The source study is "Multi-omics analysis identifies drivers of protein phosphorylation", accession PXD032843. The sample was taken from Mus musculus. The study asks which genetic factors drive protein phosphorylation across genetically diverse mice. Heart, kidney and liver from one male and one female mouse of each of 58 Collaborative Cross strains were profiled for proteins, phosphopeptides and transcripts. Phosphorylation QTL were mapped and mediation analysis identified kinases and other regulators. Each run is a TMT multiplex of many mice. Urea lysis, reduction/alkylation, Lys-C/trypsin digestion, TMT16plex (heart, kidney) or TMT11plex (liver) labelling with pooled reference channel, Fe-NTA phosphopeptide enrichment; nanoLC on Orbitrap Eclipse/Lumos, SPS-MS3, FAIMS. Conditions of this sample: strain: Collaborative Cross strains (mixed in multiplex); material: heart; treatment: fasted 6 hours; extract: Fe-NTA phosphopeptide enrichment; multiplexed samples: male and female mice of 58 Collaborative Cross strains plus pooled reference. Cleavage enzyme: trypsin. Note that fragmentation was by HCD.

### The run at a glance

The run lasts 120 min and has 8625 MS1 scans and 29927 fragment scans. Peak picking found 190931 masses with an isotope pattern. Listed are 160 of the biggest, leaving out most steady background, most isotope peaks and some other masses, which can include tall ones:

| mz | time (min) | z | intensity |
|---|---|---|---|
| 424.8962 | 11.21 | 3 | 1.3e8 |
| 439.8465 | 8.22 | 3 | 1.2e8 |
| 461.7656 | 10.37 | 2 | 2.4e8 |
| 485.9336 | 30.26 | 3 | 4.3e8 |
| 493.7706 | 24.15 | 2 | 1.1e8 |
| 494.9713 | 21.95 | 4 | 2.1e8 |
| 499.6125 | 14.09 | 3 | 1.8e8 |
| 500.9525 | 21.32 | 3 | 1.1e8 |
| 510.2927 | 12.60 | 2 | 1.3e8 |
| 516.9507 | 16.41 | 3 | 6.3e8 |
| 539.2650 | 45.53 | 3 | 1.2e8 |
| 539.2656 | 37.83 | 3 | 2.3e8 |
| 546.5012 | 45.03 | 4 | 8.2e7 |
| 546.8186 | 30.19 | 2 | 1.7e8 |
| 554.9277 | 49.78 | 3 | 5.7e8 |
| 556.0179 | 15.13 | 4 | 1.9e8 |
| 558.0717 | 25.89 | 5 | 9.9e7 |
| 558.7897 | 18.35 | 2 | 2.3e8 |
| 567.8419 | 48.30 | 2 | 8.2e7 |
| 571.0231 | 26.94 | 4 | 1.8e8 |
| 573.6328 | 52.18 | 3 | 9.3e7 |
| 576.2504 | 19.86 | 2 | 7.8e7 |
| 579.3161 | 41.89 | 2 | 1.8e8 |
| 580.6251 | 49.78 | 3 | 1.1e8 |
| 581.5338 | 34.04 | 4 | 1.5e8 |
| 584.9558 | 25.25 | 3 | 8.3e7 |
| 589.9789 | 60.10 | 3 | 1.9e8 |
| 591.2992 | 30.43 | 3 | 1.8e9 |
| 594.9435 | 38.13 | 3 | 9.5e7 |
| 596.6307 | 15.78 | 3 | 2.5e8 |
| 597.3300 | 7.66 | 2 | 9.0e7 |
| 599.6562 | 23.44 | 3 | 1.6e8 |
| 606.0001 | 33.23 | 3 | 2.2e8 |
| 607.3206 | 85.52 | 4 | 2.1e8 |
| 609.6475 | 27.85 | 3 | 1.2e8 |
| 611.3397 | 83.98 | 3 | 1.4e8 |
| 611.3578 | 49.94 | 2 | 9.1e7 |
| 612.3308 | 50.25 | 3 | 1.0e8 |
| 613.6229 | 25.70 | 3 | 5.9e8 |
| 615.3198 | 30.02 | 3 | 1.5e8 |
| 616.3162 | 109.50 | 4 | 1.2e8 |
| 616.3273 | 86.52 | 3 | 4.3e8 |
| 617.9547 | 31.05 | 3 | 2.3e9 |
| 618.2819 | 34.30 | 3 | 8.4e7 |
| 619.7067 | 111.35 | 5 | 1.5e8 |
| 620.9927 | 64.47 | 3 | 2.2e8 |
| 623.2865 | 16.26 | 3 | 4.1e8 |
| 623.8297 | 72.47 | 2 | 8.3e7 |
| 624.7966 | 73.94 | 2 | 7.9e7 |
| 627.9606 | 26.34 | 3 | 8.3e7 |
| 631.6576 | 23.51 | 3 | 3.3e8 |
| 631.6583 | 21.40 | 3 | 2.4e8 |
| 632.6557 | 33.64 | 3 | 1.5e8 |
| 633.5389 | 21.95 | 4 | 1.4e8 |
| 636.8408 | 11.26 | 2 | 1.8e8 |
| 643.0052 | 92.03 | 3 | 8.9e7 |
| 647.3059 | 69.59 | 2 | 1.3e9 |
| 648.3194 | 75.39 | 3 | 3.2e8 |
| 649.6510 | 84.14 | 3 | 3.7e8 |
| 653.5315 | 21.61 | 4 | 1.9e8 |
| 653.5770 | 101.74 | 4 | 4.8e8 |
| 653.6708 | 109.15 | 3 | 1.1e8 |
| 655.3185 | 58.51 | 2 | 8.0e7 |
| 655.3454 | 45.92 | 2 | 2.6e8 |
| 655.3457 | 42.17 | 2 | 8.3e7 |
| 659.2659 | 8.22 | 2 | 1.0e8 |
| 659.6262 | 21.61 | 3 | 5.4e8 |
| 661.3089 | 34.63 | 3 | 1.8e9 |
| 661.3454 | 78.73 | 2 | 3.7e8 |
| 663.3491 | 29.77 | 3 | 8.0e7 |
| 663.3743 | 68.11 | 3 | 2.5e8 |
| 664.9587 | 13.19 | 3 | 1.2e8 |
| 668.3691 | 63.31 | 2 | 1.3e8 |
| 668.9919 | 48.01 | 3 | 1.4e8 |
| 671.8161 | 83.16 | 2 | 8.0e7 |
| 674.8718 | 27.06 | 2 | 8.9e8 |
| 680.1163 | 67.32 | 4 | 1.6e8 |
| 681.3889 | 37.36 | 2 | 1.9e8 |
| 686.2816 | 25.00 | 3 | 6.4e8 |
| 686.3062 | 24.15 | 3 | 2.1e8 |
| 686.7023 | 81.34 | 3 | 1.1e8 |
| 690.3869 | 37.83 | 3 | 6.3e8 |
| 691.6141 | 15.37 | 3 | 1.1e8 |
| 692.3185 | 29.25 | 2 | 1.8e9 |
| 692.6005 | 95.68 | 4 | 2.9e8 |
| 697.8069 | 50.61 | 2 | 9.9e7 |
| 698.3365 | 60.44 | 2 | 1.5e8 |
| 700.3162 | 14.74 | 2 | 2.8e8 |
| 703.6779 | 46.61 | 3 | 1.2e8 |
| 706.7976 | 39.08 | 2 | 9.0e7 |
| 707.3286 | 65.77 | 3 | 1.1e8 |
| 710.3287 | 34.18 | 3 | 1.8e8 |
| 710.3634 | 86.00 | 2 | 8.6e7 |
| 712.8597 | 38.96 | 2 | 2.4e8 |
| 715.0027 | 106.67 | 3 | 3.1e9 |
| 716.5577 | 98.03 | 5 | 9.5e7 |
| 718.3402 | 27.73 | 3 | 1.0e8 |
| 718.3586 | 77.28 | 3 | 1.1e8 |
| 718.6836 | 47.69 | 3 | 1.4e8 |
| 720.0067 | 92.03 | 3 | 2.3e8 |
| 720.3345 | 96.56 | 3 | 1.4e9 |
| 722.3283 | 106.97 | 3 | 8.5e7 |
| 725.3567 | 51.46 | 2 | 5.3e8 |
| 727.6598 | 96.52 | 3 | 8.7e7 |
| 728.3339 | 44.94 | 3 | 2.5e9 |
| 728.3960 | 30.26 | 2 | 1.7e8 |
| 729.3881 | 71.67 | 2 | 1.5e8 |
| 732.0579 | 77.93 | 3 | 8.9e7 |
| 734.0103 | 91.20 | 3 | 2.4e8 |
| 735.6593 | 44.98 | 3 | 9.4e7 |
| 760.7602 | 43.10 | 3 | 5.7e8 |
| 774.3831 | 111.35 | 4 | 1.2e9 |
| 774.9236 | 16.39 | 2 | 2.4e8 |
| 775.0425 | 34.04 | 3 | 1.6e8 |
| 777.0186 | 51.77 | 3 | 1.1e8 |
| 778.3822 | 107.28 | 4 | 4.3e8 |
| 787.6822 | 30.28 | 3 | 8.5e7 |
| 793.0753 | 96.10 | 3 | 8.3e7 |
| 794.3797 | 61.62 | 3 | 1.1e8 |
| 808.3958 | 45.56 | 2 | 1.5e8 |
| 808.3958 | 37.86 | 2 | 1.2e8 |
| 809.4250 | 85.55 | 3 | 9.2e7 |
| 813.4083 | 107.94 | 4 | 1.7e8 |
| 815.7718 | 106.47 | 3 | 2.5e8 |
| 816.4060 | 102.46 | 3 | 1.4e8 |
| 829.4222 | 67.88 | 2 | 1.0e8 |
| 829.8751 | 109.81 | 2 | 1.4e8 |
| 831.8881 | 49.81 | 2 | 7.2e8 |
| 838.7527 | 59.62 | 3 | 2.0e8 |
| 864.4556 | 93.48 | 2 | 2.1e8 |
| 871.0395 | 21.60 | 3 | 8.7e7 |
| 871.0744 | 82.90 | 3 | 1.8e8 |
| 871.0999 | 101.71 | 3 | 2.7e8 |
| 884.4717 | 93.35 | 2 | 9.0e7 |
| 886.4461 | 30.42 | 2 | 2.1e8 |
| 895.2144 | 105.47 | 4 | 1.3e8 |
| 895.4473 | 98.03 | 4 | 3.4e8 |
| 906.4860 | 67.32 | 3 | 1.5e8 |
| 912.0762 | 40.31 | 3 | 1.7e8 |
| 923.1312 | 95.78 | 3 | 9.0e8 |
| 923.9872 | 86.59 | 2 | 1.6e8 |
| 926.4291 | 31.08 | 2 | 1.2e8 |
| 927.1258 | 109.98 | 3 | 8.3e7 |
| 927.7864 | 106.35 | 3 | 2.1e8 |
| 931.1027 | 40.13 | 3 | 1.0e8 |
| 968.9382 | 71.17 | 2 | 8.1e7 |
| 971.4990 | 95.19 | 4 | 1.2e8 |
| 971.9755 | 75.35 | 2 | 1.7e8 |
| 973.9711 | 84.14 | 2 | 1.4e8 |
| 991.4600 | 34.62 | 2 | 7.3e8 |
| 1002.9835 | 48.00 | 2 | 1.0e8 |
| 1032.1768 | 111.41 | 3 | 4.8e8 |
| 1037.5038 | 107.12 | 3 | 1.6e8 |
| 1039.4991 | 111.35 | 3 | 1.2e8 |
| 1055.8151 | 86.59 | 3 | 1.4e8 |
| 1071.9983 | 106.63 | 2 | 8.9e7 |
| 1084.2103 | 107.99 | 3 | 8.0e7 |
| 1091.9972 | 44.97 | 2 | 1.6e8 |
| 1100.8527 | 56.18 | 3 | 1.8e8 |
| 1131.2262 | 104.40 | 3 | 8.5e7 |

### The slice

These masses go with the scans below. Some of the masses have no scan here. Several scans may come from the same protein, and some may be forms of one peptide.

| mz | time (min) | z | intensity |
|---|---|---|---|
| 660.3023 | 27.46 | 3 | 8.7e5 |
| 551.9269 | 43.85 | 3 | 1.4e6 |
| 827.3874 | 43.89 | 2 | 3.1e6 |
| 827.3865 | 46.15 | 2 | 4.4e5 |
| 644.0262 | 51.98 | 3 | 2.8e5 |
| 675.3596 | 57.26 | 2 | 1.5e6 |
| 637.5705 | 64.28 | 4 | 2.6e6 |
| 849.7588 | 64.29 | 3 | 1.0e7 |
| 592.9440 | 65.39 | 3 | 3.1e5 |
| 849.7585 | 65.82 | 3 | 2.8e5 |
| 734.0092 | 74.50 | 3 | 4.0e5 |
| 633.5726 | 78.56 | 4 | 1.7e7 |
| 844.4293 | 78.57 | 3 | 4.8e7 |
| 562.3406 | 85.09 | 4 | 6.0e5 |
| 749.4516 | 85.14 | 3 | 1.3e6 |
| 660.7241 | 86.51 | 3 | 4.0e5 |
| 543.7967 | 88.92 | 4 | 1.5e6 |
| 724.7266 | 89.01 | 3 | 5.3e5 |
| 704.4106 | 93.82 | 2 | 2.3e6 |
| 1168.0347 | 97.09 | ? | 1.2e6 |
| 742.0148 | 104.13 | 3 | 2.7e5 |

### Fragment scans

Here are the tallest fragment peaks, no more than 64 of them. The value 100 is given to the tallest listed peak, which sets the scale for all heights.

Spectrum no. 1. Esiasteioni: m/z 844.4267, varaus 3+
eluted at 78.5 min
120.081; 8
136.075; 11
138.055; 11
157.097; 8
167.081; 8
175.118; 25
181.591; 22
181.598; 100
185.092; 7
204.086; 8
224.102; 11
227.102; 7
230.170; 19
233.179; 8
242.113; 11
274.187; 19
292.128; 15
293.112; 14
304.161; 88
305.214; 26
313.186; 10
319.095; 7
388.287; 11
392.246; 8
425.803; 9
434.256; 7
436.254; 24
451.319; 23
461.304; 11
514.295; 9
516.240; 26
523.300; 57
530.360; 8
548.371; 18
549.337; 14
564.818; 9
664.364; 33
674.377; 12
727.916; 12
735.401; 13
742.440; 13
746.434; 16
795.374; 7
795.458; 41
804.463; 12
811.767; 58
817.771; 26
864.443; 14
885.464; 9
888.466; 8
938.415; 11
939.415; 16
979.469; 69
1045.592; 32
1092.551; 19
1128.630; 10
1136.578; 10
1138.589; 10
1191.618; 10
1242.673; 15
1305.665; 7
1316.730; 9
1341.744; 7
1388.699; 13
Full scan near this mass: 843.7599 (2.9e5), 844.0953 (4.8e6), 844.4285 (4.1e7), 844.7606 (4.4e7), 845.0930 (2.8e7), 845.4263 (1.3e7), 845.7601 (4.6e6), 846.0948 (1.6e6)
First choice: [+304.2071]-MLDAEDIVNT[+79.9663]PK[+304.2071]PDER
Certainty: almost certain
Competing matches: none in contention
From: Alpha-actinin-2 (Actn2, Q9JI91)
Peak assignments:
y1 175.118
y2 304.161
cleaved tag 305.214
b1 436.254
y6-H2O++ 514.295
y4 516.240
y6++ 523.300
internal PK[+304.2071] 530.360
b2 549.337
y7-H3PO4++ 564.818
b3 664.364
y10-H3PO4++ 727.916
b4 735.401
internal PK[+304.2071]PD 742.440
p-H3PO4+++ 811.767
b5 864.443
y13-H3PO4++ 885.464
b6 979.469
y6 1045.592
b7 1092.551
y7-H3PO4 1128.630
b8 1191.618
y8-H3PO4 1242.673
b9 1305.665
y9-H3PO4 1341.744
b10-H3PO4 1388.699

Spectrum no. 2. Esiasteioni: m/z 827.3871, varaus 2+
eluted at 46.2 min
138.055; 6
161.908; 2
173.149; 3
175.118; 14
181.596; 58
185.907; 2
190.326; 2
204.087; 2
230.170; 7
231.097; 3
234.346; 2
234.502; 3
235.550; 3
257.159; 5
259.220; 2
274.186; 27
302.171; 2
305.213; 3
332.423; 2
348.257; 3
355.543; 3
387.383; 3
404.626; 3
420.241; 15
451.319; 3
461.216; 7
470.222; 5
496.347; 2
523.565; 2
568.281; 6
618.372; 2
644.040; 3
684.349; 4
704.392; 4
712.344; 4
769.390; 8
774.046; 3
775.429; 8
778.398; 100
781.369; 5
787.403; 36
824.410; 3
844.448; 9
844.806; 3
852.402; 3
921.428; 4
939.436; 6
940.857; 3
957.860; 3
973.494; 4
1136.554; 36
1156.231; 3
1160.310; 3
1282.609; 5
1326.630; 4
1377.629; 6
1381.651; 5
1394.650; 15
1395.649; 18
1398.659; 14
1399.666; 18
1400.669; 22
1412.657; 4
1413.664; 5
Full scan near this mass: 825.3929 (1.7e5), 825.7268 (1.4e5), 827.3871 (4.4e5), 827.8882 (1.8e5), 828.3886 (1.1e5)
First choice: [+304.2071]-DYES[+79.9663]ASLTEVR
Certainty: almost certain
Competing matches: none in contention
From: Alpha-actinin-2 (Actn2, Q9JI91)
Peak assignments:
y1 175.118
internal TE 231.097
y2-NH3 257.159
y2 274.186
internal SLT 302.171
cleaved tag 305.213
b1 420.241
a3 684.349
y6 704.392
b3 712.344
y7 775.429
p-H3PO4++ 778.398
b4-H3PO4 781.369
y8-H3PO4 844.448
b5-H3PO4 852.402
b6-H3PO4 939.436
y9-H3PO4 973.494
y10-H3PO4 1136.554
b9-H3PO4 1282.609

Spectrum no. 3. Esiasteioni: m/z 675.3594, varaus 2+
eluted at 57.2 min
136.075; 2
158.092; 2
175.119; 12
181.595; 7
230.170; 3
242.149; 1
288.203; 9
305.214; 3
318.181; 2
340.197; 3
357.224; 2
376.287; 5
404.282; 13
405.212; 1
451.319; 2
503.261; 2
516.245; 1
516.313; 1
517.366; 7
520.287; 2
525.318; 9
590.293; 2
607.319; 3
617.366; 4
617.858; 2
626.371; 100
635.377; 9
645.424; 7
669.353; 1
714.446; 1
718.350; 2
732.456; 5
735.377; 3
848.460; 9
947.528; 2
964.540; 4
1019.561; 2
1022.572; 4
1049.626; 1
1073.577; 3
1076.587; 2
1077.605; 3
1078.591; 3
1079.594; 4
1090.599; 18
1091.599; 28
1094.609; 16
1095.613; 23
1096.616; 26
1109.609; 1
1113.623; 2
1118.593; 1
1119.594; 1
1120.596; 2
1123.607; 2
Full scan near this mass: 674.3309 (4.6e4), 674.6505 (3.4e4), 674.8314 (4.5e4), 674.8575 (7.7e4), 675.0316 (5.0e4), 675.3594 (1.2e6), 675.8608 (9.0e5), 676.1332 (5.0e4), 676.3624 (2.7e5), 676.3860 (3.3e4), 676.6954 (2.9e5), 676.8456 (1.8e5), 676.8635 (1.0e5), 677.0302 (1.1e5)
First choice: [+304.2071]-VIQSYS[+79.9663]IR
Certainty: almost certain
Competing matches: none in contention
From: Alpha-actinin-2 (Actn2, Q9JI91)
Peak assignments:
immonium Y 136.075
y1-NH3 158.092
y1 175.119
internal IQ 242.149
y2 288.203
cleaved tag 305.214
y3-H3PO4 357.224
a1 376.287
b1 404.282
b2 517.366
y4-H3PO4 520.287
y5-H3PO4 607.319
p-H3PO4++ 626.371
b3 645.424
b4-H2O 714.446
b4 732.456
y6-H3PO4 735.377
y7-H3PO4 848.460
b6-H3PO4 964.540

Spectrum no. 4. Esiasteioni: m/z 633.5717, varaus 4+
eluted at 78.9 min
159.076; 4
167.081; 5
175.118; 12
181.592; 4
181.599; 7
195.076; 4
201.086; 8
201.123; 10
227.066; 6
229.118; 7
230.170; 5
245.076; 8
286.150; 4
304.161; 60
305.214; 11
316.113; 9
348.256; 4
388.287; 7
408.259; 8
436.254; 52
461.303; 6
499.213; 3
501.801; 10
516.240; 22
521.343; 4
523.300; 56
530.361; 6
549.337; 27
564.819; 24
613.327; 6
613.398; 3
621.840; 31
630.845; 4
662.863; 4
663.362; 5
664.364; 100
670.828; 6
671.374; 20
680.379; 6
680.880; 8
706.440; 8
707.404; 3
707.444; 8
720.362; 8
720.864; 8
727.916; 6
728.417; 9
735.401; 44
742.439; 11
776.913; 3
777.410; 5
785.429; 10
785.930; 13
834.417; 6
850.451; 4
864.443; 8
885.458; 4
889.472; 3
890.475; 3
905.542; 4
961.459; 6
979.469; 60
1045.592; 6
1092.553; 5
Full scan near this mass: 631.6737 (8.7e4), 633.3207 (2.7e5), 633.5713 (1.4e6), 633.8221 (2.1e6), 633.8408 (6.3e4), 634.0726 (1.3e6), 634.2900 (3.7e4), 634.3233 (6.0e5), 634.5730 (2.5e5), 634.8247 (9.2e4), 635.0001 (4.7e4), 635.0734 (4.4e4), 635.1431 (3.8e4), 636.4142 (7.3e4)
The same neutral mass as scan 1, in a different charge state and at about the same time. Shared peaks include scan 1's b5, b6, b7, y1, y2, y4, y6 and y6++.
First choice: [+304.2071]-MLDAEDIVNT[+79.9663]PK[+304.2071]PDER
Certainty: almost certain
Competing matches: none in contention
From: Alpha-actinin-2 (Actn2, Q9JI91)
Peak assignments:
y1 175.118
internal AE 201.086
internal LD-CO 201.123
internal ED-H2O 227.066
internal LD 229.118
internal ED 245.076
y2-H2O 286.150
y2 304.161
cleaved tag 305.214
internal DAE 316.113
a1 408.259
b1 436.254
y4-NH3 499.213
y4 516.240
a2 521.343
y6++ 523.300
internal PK[+304.2071] 530.361
b2 549.337
y7-H3PO4++ 564.819
y8-H3PO4++ 621.840
b3 664.364
y8++ 670.828
y9-H3PO4++ 671.374
a4 707.404
y9++ 720.362
y9++ 13C 720.864
y10-H3PO4++ 727.916
y10-H3PO4++ 13C 728.417
b4 735.401
internal PK[+304.2071]PD 742.439
y11-H3PO4++ 785.429
y11-H3PO4++ 13C 785.930
y11++ 834.417
b5 864.443
b6-H2O 961.459
b6 979.469
y6 1045.592
b7 1092.553

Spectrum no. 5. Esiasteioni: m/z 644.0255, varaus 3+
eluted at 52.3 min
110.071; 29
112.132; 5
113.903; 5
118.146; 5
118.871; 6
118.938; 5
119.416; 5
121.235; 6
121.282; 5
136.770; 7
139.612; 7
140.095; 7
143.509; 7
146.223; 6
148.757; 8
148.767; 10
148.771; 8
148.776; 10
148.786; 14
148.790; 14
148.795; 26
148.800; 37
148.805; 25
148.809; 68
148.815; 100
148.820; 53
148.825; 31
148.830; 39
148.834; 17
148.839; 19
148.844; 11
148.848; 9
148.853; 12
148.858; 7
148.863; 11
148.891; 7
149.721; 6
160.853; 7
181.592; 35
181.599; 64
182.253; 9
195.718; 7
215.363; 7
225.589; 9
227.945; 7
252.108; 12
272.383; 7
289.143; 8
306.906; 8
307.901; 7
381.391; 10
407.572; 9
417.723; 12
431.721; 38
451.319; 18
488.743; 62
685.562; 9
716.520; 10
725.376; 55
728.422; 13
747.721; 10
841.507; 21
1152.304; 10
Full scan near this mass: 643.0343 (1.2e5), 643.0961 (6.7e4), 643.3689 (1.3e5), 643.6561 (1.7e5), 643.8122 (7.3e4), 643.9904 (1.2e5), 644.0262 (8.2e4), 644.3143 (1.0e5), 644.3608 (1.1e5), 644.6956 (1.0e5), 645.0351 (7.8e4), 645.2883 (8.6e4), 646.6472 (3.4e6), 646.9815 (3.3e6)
First choice: [+304.2071]-QYEHNIINYK[+304.2071]
Certainty: more likely than not
Competing matches: none in contention
From: Alpha-actinin-2 (Actn2, Q9JI91), if the peptide is right
Peak assignments:
immonium H 110.071
b4++ 431.721
y1 451.319
b5++ 488.743
b3 725.376
y3 728.422
y4 841.507

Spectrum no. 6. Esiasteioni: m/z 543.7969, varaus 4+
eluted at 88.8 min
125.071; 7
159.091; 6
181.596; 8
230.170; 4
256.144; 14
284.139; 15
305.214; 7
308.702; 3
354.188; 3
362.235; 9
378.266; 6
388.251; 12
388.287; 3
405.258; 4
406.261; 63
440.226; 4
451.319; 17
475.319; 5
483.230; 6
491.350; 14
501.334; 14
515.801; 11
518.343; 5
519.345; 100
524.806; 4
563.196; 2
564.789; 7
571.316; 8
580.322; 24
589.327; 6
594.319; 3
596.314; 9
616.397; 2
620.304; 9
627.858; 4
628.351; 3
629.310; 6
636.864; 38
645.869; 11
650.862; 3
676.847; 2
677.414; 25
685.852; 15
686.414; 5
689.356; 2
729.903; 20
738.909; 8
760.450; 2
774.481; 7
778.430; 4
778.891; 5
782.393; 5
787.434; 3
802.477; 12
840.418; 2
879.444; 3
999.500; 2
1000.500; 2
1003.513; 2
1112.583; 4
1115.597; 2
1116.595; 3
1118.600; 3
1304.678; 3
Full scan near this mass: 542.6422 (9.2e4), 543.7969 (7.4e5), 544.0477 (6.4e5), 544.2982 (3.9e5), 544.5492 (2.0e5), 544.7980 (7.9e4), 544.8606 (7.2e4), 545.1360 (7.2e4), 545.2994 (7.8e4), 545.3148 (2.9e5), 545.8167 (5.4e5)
First choice: [+304.2071]-TIPWLENRT[+79.9663]PEK[+304.2071]
Certainty: almost certain
Competing matches: none in contention
From: Alpha-actinin-2 (Actn2, Q9JI91)
Peak assignments:
immonium W 159.091
internal PW-CO 256.144
internal PW 284.139
cleaved tag 305.214
a1 378.266
b1 406.261
y1 451.319
a2 491.350
b2-H2O 501.334
y6-H3PO4++ 515.801
b2 519.345
y6++ 564.789
y7-H3PO4++ 580.322
b3 616.397
y7-H2O++ 620.304
y7++ 629.310
y8-H3PO4++ 636.864
y8-H2O++ 676.847
y3 677.414
y8++ 685.852
y9-H3PO4++ 729.903
y4-H3PO4 760.450
a4 774.481
y10-H3PO4++ 778.430
y9++ 778.891
b4 802.477
y4-H2O 840.418

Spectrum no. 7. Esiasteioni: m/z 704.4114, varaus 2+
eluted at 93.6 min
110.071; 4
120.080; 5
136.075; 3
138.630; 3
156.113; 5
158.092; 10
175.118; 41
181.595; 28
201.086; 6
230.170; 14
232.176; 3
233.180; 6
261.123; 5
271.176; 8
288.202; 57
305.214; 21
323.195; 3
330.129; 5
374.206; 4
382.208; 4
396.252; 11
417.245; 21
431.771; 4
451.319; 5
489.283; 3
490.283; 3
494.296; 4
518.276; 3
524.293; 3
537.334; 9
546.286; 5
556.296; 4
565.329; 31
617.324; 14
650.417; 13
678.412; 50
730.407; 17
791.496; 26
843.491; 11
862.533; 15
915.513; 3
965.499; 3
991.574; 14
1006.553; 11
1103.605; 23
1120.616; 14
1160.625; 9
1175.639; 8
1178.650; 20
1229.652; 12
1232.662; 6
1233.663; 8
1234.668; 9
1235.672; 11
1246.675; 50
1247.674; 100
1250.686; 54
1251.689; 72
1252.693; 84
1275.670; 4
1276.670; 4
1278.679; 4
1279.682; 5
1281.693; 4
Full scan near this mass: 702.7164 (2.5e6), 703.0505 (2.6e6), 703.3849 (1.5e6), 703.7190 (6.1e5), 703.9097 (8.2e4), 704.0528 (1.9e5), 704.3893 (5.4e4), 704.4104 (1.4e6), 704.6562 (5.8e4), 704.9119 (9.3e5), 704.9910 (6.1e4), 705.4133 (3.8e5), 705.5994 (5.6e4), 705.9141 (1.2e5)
First choice: [+304.2071]-PYILAEELR
Certainty: almost certain
Competing matches: none in contention
From: Alpha-actinin-2 (Actn2, Q9JI91)
Peak assignments:
immonium Y 136.075
y1-NH3 158.092
y1 175.118
y2-NH3 271.176
y2 288.202
cleaved tag 305.214
internal AEE 330.129
y3 417.245
a2 537.334
y4 546.286
b2 565.329
y5 617.324
a3 650.417
b3 678.412
y6 730.407
b4 791.496
y7 843.491
b5 862.533
b6 991.574
y8 1006.553
b7 1120.616

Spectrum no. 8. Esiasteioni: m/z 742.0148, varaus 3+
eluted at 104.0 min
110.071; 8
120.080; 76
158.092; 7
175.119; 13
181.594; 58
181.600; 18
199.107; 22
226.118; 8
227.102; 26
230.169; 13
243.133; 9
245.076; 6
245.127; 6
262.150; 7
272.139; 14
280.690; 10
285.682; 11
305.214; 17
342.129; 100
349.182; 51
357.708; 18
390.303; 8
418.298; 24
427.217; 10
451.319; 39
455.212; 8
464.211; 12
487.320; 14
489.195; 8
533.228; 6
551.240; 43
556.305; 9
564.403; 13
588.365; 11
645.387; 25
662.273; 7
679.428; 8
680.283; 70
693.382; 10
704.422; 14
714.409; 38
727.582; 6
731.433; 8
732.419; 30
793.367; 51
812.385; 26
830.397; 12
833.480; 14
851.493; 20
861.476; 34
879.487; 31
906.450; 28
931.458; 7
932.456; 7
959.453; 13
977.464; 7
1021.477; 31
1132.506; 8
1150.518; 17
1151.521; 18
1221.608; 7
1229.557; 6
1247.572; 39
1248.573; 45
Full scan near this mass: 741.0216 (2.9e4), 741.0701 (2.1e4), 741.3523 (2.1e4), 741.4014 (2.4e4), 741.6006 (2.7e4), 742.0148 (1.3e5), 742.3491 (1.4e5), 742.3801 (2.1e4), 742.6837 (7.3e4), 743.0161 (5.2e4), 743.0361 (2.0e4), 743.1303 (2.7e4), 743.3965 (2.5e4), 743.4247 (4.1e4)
First choice: [+304.2071]-LS[+79.9663]TGSFPEDLLESDSSR
Certainty: more likely than not
Competing matches: [+304.2071]-LST[+79.9663]GSFPEDLLESDSSR (less likely)
From: Rho guanine nucleotide exchange factor 11 (Arhgef11, Q68FM7)
Peak assignments (top candidate):
immonium F 120.080
y1-NH3 158.092
y1 175.119
internal PE-CO 199.107
internal PE 227.102
internal LE 243.133
internal ED 245.076
y2-NH3 245.127
y2 262.150
cleaved tag 305.214
internal PED 342.129
y3 349.182
a1 390.303
b1 418.298
internal PEDL 455.212
y4 464.211
b2-H3PO4 487.320
internal FPED 489.195
y5-H2O 533.228
y5 551.240
b3-H3PO4 588.365
b4-H3PO4 645.387
y6-H2O 662.273
y6 680.283
b5-H3PO4 732.419
y7 793.367
b5-H2O 812.385
b5 830.397
b6-H3PO4 879.487
y8 906.450
b6-H2O 959.453
b6 977.464
y9 1021.477
y10-H2O 1132.506
y10 1150.518
y10 13C 1151.521
y11-H2O 1229.557
y11 1247.572
y11 13C 1248.573

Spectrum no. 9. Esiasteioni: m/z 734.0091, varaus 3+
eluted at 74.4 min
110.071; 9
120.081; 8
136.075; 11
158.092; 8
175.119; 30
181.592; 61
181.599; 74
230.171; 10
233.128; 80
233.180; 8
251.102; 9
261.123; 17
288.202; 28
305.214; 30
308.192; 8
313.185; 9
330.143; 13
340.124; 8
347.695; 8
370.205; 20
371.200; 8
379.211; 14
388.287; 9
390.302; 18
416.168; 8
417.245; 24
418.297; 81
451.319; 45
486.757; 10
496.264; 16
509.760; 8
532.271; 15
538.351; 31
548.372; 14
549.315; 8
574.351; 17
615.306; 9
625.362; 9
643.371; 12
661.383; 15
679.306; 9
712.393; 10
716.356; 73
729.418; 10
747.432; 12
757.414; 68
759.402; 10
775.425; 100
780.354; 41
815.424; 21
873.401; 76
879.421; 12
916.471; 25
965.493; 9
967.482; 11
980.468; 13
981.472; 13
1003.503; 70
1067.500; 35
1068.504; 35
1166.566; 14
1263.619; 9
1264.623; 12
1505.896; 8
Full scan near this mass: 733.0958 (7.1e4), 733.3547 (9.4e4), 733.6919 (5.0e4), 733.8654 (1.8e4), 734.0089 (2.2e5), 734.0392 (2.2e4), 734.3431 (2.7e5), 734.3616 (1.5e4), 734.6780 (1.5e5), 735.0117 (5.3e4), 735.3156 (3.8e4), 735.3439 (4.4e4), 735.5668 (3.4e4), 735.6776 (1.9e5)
First choice: [+304.2071]-ISS[+79.9663]SNPYSTVTM[+15.9949]DELR
Certainty: about even
Competing matches: [+304.2071]-IS[+79.9663]SSNPYSTVTM[+15.9949]DELR (less likely); [+304.2071]-ISSS[+79.9663]NPYSTVTM[+15.9949]DELR (less likely)
From: Alpha-actinin-2 (Actn2, Q9JI91)
Peak assignments (top candidate):
immonium Y 136.075
y1-NH3 158.092
y1 175.119
y2 288.202
cleaved tag 305.214
a1 390.302
y3 417.245
b1 418.297
y4 532.271
b3-H3PO4 574.351
y5-CH4SO 615.306
b4-H3PO4 661.383
y5 679.306
y6-CH4SO 716.356
b5-H3PO4 775.425
y6 780.354
y7-CH4SO 815.424
b5 873.401
y7 879.421
y8-CH4SO 916.471
y8 980.468
y8 13C 981.472
y9-CH4SO 1003.503
y9 1067.500
y9 13C 1068.504
y10-CH4SO 1166.566
y11-CH4SO 1263.619
y11-CH4SO 13C 1264.623

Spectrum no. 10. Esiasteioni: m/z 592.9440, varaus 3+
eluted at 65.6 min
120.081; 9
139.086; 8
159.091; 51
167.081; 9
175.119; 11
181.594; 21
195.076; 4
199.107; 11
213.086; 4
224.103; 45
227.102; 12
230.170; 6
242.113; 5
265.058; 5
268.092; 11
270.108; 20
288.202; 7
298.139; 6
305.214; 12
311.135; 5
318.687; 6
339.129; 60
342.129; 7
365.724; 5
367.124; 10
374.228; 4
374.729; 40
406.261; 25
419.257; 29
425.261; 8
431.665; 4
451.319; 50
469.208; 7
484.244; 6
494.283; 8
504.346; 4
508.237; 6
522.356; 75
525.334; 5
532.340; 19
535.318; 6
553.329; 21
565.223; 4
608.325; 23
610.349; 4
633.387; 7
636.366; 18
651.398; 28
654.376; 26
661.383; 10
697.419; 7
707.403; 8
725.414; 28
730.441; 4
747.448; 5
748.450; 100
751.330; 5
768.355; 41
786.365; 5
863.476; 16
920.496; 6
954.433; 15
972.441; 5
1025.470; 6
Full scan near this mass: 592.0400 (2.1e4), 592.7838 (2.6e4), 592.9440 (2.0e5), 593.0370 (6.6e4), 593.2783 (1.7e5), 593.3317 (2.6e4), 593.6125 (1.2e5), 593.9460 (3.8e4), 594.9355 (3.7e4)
First choice: [+304.2071]-TFTAWC[+57.0215]NS[+79.9663]HLR
Certainty: almost certain
Competing matches: none in contention
From: Alpha-actinin-2 (Actn2, Q9JI91) (or a close relative)
Peak assignments:
immonium F 120.081
immonium W 159.091
y1 175.119
y2 288.202
cleaved tag 305.214
b1 406.261
y3 425.261
y4-H3PO4 494.283
a2 525.334
b2-H2O 535.318
b2 553.329
y5-H3PO4 608.325
b3-H2O 636.366
b3 654.376
a4 697.419
b4-H2O 707.403
b4 725.414
y6-H3PO4 768.355
y7-H3PO4 954.433
y8-H3PO4 1025.470

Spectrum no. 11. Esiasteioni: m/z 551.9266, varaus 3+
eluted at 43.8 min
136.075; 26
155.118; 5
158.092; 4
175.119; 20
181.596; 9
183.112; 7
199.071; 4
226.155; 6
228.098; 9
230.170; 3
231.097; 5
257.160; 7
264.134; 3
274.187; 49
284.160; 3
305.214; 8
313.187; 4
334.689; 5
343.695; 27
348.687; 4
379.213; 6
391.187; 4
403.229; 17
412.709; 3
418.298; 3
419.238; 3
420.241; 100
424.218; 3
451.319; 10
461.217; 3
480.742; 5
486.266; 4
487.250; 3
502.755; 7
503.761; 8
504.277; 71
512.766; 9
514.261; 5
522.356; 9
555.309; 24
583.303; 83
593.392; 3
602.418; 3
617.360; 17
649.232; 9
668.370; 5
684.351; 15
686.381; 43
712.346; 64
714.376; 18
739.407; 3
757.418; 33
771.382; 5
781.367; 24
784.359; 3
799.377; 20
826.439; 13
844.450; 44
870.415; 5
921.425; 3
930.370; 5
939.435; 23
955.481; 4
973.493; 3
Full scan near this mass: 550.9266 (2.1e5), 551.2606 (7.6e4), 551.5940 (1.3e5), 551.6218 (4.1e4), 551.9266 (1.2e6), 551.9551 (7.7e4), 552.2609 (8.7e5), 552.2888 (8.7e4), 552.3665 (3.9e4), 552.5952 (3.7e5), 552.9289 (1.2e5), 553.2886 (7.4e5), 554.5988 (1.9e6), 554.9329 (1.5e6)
Same neutral mass as scan 2, in a different charge state, but 2 min earlier. A modification may sit on another residue here, which would move the fragments between the two sites. Recurring here: scan 2's b1, b3, y1 and y2.
First choice: [+304.2071]-DYESAS[+79.9663]LTEVR
Certainty: almost certain
Competing matches: none in contention
From: Alpha-actinin-2 (Actn2, Q9JI91)
Peak assignments:
immonium Y 136.075
y1-NH3 158.092
y1 175.119
internal TE 231.097
y2-NH3 257.160
y2 274.187
cleaved tag 305.214
y6-H3PO4++ 343.695
y7-H3PO4++ 379.213
y3 403.229
b1 420.241
y4-H2O 486.266
y4-NH3 487.250
y4 504.277
a2 555.309
b2 583.303
y5 617.360
a3 684.351
y6-H3PO4 686.381
b3 712.346
y7-H3PO4 757.418
a4 771.382
b4-H2O 781.367
y6 784.359
b4 799.377
y8-H3PO4 844.450
b5 870.415
b6-H3PO4 939.435
y9-H3PO4 973.493

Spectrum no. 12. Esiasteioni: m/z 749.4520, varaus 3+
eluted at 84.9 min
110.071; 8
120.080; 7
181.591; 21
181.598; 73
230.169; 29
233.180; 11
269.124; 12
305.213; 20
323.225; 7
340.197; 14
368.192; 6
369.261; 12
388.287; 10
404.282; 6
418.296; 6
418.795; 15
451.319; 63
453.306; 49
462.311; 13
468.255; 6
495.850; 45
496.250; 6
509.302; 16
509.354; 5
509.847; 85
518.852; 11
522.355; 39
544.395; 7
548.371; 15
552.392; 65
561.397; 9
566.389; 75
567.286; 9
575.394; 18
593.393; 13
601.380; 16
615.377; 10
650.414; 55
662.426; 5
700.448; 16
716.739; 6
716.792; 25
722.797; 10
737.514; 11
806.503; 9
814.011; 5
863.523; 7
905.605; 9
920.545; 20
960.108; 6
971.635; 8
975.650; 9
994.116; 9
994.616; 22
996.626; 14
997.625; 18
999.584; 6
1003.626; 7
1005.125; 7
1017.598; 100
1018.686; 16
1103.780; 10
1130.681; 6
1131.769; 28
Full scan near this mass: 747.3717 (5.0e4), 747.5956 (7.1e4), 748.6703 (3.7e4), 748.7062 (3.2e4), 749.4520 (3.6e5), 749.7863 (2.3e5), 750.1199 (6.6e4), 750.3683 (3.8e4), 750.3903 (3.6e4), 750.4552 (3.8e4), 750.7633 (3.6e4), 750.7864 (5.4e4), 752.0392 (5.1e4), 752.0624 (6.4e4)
First choice: [+304.2071]-K[+304.2071]VS[+79.9663]LLPGGGVGAAK[+304.2071]
Certainty: almost certain
Competing matches: none in contention
From: Rho guanine nucleotide exchange factor 11 (Arhgef11, Q68FM7)
Peak assignments:
internal PGGG 269.124
cleaved tag 305.213
internal PGGGV 368.192
b1++ 369.261
b2++ 418.795
y1 451.319
b3-H3PO4++ 453.306
y9++ 509.302
b4-H3PO4++ 509.847
y2 522.355
b5-H3PO4++ 566.389
y3 593.393
b5++ 615.377
y4 650.414
b9-H3PO4++ 700.448
p-H3PO4+++ 716.792
b1 737.514
y6 806.503
b12-H3PO4++ 814.011
y7 863.523
b3-H3PO4 905.605
y8 920.545
y9 1017.598
b4-H3PO4 1018.686
y10 1130.681
b5-H3PO4 1131.769

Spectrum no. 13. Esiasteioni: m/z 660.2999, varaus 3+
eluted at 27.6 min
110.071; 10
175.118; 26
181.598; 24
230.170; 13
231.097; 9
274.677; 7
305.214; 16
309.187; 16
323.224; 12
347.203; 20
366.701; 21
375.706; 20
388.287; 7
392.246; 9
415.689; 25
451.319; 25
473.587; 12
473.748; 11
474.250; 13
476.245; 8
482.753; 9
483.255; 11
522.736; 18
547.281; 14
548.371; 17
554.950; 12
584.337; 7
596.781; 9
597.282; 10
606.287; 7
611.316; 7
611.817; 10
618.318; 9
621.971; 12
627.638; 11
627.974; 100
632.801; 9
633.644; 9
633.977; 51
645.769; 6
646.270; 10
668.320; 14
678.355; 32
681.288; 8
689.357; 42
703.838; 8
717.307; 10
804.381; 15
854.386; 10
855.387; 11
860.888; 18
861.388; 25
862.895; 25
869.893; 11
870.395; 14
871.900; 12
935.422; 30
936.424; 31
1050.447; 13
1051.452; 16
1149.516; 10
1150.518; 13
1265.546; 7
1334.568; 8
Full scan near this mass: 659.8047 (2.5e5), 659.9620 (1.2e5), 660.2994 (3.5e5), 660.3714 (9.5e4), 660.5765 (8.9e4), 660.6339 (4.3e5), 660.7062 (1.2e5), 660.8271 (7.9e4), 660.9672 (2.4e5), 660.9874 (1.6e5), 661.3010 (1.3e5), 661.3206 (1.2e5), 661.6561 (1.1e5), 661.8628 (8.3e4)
First choice: [+304.2071]-SRS[+79.9663]DVDMDAAAEATR
Certainty: almost certain
Competing matches: none in contention
From: Rho guanine nucleotide exchange factor 11 (Arhgef11, Q68FM7)
Peak assignments:
y1 175.118
b2++ 274.677
cleaved tag 305.214
b3-H3PO4++ 309.187
y3 347.203
b4-H3PO4++ 366.701
b1 392.246
b4++ 415.689
b6-H3PO4++ 473.748
b6-H3PO4++ 13C 474.250
y4 476.245
b6++ 522.736
y5 547.281
b8-H3PO4++ 596.781
b8-H3PO4++ 13C 597.282
y6 618.318
p-H3PO4+++ 627.638
b8++ 645.769
b9++ 681.288
y7 689.357
y8 804.381
y9 935.422
y9 13C 936.424
y10 1050.447
y10 13C 1051.452
y11 1149.516
y11 13C 1150.518

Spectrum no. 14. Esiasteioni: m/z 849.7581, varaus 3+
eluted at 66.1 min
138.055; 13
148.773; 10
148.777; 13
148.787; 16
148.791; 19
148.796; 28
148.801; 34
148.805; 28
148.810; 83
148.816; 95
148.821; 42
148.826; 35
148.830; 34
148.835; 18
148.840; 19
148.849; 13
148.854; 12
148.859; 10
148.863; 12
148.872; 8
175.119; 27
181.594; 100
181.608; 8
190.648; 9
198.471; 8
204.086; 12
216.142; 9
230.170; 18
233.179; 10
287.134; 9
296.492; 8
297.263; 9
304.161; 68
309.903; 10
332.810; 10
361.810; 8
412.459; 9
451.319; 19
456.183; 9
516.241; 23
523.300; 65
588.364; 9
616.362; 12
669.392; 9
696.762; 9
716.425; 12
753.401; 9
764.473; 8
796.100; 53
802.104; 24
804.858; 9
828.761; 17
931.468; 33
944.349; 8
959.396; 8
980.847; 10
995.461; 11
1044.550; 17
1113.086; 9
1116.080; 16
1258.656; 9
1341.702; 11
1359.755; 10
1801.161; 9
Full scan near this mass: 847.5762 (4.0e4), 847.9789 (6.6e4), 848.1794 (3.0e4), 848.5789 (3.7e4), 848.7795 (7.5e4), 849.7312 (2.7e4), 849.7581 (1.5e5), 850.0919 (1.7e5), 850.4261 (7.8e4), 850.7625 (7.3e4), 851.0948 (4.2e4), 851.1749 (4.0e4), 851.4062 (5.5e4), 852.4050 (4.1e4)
Relative to scan 1, the neutral mass is about 15.99 Da heavier. Recurring here: scan 1's y1, y2, y4 and y6++. Moved by the same mass: scan 1's b6 to 995.461.
First choice: [+304.2071]-M[+15.9949]LDAEDIVNT[+79.9663]PK[+304.2071]PDER
Certainty: highly likely
Competing matches: none in contention
From: Alpha-actinin-2 (Actn2, Q9JI91)
Peak assignments:
y1 175.119
y2-NH3 287.134
y2 304.161
y4 516.241
y6++ 523.300
b3-CH4SO 616.362
b6-CH4SO 931.468
b6 995.461
b7-CH4SO 1044.550

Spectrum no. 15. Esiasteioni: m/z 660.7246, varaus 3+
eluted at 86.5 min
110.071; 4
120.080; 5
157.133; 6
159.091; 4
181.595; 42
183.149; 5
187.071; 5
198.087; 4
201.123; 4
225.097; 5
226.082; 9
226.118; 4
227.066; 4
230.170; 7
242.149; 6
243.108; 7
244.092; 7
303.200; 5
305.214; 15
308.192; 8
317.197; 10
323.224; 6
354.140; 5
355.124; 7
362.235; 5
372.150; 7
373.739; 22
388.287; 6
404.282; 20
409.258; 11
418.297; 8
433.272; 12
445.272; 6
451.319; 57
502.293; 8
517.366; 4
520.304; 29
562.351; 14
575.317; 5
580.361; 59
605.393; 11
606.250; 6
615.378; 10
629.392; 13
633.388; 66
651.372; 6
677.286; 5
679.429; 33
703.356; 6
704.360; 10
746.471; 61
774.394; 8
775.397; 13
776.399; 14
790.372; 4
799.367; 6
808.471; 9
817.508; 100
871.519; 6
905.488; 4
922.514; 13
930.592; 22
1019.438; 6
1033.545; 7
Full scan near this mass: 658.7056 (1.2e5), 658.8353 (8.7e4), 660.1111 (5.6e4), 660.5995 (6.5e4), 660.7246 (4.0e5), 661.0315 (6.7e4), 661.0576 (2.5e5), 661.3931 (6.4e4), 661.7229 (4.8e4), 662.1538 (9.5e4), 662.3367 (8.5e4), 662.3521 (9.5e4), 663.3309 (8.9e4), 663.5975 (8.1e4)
First choice: [+304.2071]-QSILAIQNEVEK[+304.2071]
Certainty: almost certain
Competing matches: none in contention
From: Alpha-actinin-2 (Actn2, Q9JI91)
Peak assignments:
internal SI 201.123
internal NE-H2O 226.082
internal IQ 242.149
internal QN 243.108
internal NE 244.092
cleaved tag 305.214
internal QNE-H2O 354.140
internal QNE 372.150
b1 433.272
y1 451.319
b2-H2O 502.293
b2 520.304
y2-H2O 562.351
y2 580.361
a3 605.393
b3-H2O 615.378
b3 633.388
y3 679.429
b4 746.471
y4 808.471
b5 817.508
y5-NH3 905.488
y5 922.514
b6 930.592
y6-NH3 1033.545

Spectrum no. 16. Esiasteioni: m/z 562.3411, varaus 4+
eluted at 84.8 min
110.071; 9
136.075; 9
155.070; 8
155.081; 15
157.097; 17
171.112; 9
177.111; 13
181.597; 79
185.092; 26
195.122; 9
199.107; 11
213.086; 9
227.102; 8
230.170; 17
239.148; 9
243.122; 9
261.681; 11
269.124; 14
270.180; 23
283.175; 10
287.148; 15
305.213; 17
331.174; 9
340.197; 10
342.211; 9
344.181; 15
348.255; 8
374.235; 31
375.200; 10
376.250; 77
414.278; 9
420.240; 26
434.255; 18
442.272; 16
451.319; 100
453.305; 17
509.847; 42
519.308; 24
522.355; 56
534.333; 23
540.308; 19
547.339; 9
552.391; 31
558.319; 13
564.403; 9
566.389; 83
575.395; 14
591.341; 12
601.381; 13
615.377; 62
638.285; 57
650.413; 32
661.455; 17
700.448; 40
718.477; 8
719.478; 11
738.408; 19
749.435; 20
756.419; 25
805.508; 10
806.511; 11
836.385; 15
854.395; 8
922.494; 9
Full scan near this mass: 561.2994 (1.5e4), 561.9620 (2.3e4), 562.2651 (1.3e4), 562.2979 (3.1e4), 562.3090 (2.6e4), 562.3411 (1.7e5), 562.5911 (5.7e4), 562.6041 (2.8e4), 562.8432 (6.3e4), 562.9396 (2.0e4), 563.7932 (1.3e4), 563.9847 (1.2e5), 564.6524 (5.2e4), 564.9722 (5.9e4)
Same neutral mass as scan 12, in a different charge state and at about the same time. Recurring here: that scan's b5++, y1, y2, y4 and y6.
First choice: [+304.2071]-K[+304.2071]VS[+79.9663]LLPGGGVGAAK[+304.2071]
Certainty: almost certain
Competing matches: none in contention
From: Rho guanine nucleotide exchange factor 11 (Arhgef11, Q68FM7)
Peak assignments:
y2++ 261.681
internal PGGG 269.124
cleaved tag 305.213
y1 451.319
b3-H3PO4++ 453.305
b4-H3PO4++ 509.847
y2 522.355
b5-H3PO4++ 566.389
b5++ 615.377
y4 650.413
b9-H3PO4++ 700.448
b9++ 749.435
y6 806.511

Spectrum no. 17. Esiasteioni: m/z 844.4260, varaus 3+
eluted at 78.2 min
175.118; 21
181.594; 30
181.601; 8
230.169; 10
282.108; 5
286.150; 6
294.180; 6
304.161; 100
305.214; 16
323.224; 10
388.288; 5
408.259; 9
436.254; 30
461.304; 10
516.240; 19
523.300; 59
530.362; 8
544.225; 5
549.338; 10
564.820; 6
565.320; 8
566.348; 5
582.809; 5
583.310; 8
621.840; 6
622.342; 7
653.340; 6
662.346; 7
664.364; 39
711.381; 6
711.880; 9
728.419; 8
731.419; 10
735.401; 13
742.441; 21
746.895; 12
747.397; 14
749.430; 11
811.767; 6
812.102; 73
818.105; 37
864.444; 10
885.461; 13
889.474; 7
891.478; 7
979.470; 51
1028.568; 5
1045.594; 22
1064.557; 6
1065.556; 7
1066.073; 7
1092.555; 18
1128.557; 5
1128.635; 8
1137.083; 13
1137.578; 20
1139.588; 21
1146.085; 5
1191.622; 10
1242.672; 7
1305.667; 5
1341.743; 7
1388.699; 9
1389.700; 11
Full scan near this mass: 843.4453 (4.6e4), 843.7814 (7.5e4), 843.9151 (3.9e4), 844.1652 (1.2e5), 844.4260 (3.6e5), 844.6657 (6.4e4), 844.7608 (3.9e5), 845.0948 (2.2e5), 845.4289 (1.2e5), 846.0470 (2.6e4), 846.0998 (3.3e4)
Same neutral mass as scan 4, in a different charge state. Shared peaks include that scan's b5, b6, b7, y1, y2, y4, y6 and y6++.
First choice: [+304.2071]-MLDAEDIVNT[+79.9663]PK[+304.2071]PDER
Certainty: almost certain
Competing matches: none in contention
From: Alpha-actinin-2 (Actn2, Q9JI91)
Peak assignments:
y1 175.118
y2-H2O 286.150
y2 304.161
cleaved tag 305.214
a1 408.259
b1 436.254
y4 516.240
y6++ 523.300
internal PK[+304.2071] 530.362
b2 549.338
y7-H3PO4++ 564.820
y7-H3PO4++ 13C 565.320
y8-H3PO4++ 621.840
y8-H3PO4++ 13C 622.342
b3 664.364
b4 735.401
internal PK[+304.2071]PD 742.441
p-H3PO4+++ 811.767
b5 864.444
b6 979.470
y6-NH3 1028.568
y6 1045.594
a7 1064.557
a7 13C 1065.556
b7 1092.555
y7-H3PO4 1128.635
b8 1191.622
y8-H3PO4 1242.672
b9 1305.667
y9-H3PO4 1341.743
b10-H3PO4 1388.699
b10-H3PO4 13C 1389.700

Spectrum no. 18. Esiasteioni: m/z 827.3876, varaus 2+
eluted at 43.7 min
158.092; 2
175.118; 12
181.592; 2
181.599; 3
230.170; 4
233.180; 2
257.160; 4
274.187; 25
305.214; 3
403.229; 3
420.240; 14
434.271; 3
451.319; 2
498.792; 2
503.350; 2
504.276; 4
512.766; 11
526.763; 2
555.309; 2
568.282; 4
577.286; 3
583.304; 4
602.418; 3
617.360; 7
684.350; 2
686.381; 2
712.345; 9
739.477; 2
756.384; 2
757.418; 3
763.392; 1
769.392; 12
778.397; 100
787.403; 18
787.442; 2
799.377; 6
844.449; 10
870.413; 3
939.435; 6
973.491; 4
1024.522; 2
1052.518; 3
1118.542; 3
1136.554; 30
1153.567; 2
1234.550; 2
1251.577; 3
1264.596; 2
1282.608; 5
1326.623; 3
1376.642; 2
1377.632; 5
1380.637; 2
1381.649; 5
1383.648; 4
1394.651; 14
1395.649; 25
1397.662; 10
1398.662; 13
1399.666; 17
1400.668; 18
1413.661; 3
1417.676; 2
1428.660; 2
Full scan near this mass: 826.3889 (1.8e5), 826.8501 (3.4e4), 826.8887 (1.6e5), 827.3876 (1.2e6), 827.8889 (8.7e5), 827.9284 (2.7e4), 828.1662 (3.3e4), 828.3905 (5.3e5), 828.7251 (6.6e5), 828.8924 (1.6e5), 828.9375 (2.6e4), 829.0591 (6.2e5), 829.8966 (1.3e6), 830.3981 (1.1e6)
Same precursor as scan 2, but 3 min earlier. A modification may sit on another residue here, which would move the fragments between the two sites. Recurring here: that scan's b1, b3, y1 and y2.
First choice: [+304.2071]-DYESAS[+79.9663]LTEVR
Certainty: almost certain
Competing matches: none in contention
From: Alpha-actinin-2 (Actn2, Q9JI91)
Peak assignments:
y1-NH3 158.092
y1 175.118
y2-NH3 257.160
y2 274.187
cleaved tag 305.214
y3 403.229
b1 420.240
y4 504.276
a2 555.309
b2 583.304
y5 617.360
a3 684.350
y6-H3PO4 686.381
b3 712.345
y7-H3PO4 757.418
p-H3PO4++ 778.397
b4 799.377
y8-H3PO4 844.449
b5 870.413
b6-H3PO4 939.435
y9-H3PO4 973.491
b7-H3PO4 1052.518
y10-H3PO4 1136.554
b8-H3PO4 1153.567
b9-H3PO4 1282.608

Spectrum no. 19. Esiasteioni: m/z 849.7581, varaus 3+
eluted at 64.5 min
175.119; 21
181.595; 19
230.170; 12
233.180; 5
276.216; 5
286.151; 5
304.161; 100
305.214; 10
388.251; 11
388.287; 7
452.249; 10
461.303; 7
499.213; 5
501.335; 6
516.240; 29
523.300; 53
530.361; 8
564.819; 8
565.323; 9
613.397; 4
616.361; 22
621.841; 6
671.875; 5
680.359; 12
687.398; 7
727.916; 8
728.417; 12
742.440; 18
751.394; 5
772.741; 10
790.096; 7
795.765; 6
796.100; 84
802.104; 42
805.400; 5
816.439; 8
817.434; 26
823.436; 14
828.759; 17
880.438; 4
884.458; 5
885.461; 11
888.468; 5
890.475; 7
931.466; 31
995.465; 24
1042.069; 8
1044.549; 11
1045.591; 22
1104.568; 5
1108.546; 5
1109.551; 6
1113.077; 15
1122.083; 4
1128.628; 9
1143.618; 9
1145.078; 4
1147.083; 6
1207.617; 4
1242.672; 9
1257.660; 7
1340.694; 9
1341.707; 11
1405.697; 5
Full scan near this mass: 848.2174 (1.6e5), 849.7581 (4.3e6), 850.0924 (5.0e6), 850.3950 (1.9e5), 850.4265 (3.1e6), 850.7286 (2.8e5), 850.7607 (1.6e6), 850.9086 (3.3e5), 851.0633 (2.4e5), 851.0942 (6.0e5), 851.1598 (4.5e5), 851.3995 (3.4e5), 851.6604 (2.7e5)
Same precursor as scan 14, but 2 min earlier. Recurring here: scan 14's b6, y1, y2, y4 and y6++.
First choice: [+304.2071]-M[+15.9949]LDAEDIVNT[+79.9663]PK[+304.2071]PDER
Certainty: almost certain
Competing matches: none in contention
From: Alpha-actinin-2 (Actn2, Q9JI91)
Peak assignments:
y1 175.119
y2-H2O 286.151
y2 304.161
cleaved tag 305.214
b1 452.249
y4-NH3 499.213
b2-CH4SO 501.335
y4 516.240
y6++ 523.300
internal PK[+304.2071] 530.361
y7-H3PO4++ 564.819
y7-H3PO4++ 13C 565.323
b3-CH4SO 616.361
y8-H3PO4++ 621.841
b3 680.359
b4-CH4SO 687.398
y10-H3PO4++ 727.916
y10-H3PO4++ 13C 728.417
internal PK[+304.2071]PD 742.440
b4 751.394
b5-CH4SO 816.439
b5 880.438
y13-H3PO4++ 885.461
b6-CH4SO 931.466
b6 995.465
b7-CH4SO 1044.549
y6 1045.591
b7 1108.546
b7 13C 1109.551
y7-H3PO4 1128.628
b8-CH4SO 1143.618
b8 1207.617
y8-H3PO4 1242.672
b9-CH4SO 1257.660

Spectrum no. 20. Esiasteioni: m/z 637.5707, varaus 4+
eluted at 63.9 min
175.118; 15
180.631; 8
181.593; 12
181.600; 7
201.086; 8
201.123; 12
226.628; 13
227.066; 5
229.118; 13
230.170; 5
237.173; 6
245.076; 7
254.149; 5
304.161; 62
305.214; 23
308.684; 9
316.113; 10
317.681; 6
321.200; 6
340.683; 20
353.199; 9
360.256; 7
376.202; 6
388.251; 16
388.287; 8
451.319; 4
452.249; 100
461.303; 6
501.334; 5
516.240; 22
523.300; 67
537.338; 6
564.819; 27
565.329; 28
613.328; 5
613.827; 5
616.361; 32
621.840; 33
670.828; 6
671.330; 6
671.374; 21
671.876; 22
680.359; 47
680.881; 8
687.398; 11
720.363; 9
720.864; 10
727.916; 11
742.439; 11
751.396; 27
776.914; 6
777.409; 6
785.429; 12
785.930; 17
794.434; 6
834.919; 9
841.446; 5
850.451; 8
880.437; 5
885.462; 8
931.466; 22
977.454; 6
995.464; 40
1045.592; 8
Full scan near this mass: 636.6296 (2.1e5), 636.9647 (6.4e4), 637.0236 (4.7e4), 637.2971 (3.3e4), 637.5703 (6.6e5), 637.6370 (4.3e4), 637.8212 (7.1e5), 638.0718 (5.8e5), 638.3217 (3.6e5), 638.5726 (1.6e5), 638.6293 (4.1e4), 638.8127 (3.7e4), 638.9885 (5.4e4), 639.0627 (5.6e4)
Same neutral mass as scan 14, in a different charge state, but 2 min earlier. Shared peaks include that scan's b6, y1, y2, y4 and y6++.
First choice: [+304.2071]-M[+15.9949]LDAEDIVNT[+79.9663]PK[+304.2071]PDER
Certainty: almost certain
Competing matches: none in contention
From: Alpha-actinin-2 (Actn2, Q9JI91)
Peak assignments:
y1 175.118
internal AE 201.086
internal LD-CO 201.123
internal ED-H2O 227.066
internal LD 229.118
internal ED 245.076
y2 304.161
cleaved tag 305.214
internal DAE 316.113
b1 452.249
b2-CH4SO 501.334
y4 516.240
y6++ 523.300
a2 537.338
y7-H3PO4++ 564.819
b2 565.329
b3-CH4SO 616.361
y8-H3PO4++ 621.840
y8++ 670.828
y8++ 13C 671.330
y9-H3PO4++ 671.374
y9-H3PO4++ 13C 671.876
b3 680.359
b4-CH4SO 687.398
y9++ 720.363
y9++ 13C 720.864
y10-H3PO4++ 727.916
internal PK[+304.2071]PD 742.439
b4 751.396
y11-H3PO4++ 785.429
y11-H3PO4++ 13C 785.930
b5 880.437
y13-H3PO4++ 885.462
b6-CH4SO 931.466
b6-H2O 977.454
b6 995.464
y6 1045.592

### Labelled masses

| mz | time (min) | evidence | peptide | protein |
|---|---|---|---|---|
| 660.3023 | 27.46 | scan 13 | [+304.2071]-SRS[+79.9663]DVDMDAAAEATR | Arhgef11 |
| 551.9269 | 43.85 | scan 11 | [+304.2071]-DYESAS[+79.9663]LTEVR | Actn2 |
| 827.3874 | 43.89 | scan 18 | [+304.2071]-DYESAS[+79.9663]LTEVR | Actn2 |
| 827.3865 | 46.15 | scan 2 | [+304.2071]-DYES[+79.9663]ASLTEVR | Actn2 |
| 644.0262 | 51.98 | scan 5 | [+304.2071]-QYEHNIINYK[+304.2071] (uncertain) | Actn2, if the peptide is right |
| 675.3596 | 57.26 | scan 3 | [+304.2071]-VIQSYS[+79.9663]IR | Actn2 |
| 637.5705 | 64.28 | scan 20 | [+304.2071]-M[+15.9949]LDAEDIVNT[+79.9663]PK[+304.2071]PDER | Actn2 |
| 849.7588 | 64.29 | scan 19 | [+304.2071]-M[+15.9949]LDAEDIVNT[+79.9663]PK[+304.2071]PDER | Actn2 |
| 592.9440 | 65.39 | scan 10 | [+304.2071]-TFTAWC[+57.0215]NS[+79.9663]HLR | Actn2 (or a close relative) |
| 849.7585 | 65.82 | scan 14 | [+304.2071]-M[+15.9949]LDAEDIVNT[+79.9663]PK[+304.2071]PDER | Actn2 |
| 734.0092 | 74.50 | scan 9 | [+304.2071]-ISS[+79.9663]SNPYSTVTM[+15.9949]DELR (site uncertain) | Actn2 |
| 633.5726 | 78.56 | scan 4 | [+304.2071]-MLDAEDIVNT[+79.9663]PK[+304.2071]PDER | Actn2 |
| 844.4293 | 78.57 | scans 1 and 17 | [+304.2071]-MLDAEDIVNT[+79.9663]PK[+304.2071]PDER | Actn2 |
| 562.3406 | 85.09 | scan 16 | [+304.2071]-K[+304.2071]VS[+79.9663]LLPGGGVGAAK[+304.2071] | Arhgef11 |
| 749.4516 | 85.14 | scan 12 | [+304.2071]-K[+304.2071]VS[+79.9663]LLPGGGVGAAK[+304.2071] | Arhgef11 |
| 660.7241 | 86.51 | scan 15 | [+304.2071]-QSILAIQNEVEK[+304.2071] | Actn2 |
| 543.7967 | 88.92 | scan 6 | [+304.2071]-TIPWLENRT[+79.9663]PEK[+304.2071] | Actn2 |
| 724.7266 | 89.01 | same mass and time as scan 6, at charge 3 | [+304.2071]-TIPWLENRT[+79.9663]PEK[+304.2071] | Actn2 |
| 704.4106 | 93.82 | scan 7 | [+304.2071]-PYILAEELR | Actn2 |
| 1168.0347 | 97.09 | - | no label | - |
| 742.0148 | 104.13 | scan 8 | [+304.2071]-LS[+79.9663]TGSFPEDLLESDSSR (site uncertain) | Arhgef11 |

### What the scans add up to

- Scans 1, 2, 3, 4, 6, 7, 9, 10, 11, 14, 15, 17, 18, 19 and 20: 8 peptides of Alpha-actinin-2 (Actn2, Q9JI91). These scans cover residues 43-53, 228-243, 300-311, 428-438, 573-608 and 843-851 of its 894 residues. 1 of the peptides could also come from a close relative. Scan 5 may belong here too.
- Scans 8, 12, 13 and 16: 3 peptides of Rho guanine nucleotide exchange factor 11 (Arhgef11, Q68FM7). These scans cover residues 618-634, 663-677 and 1351-1364 of its 1552 residues.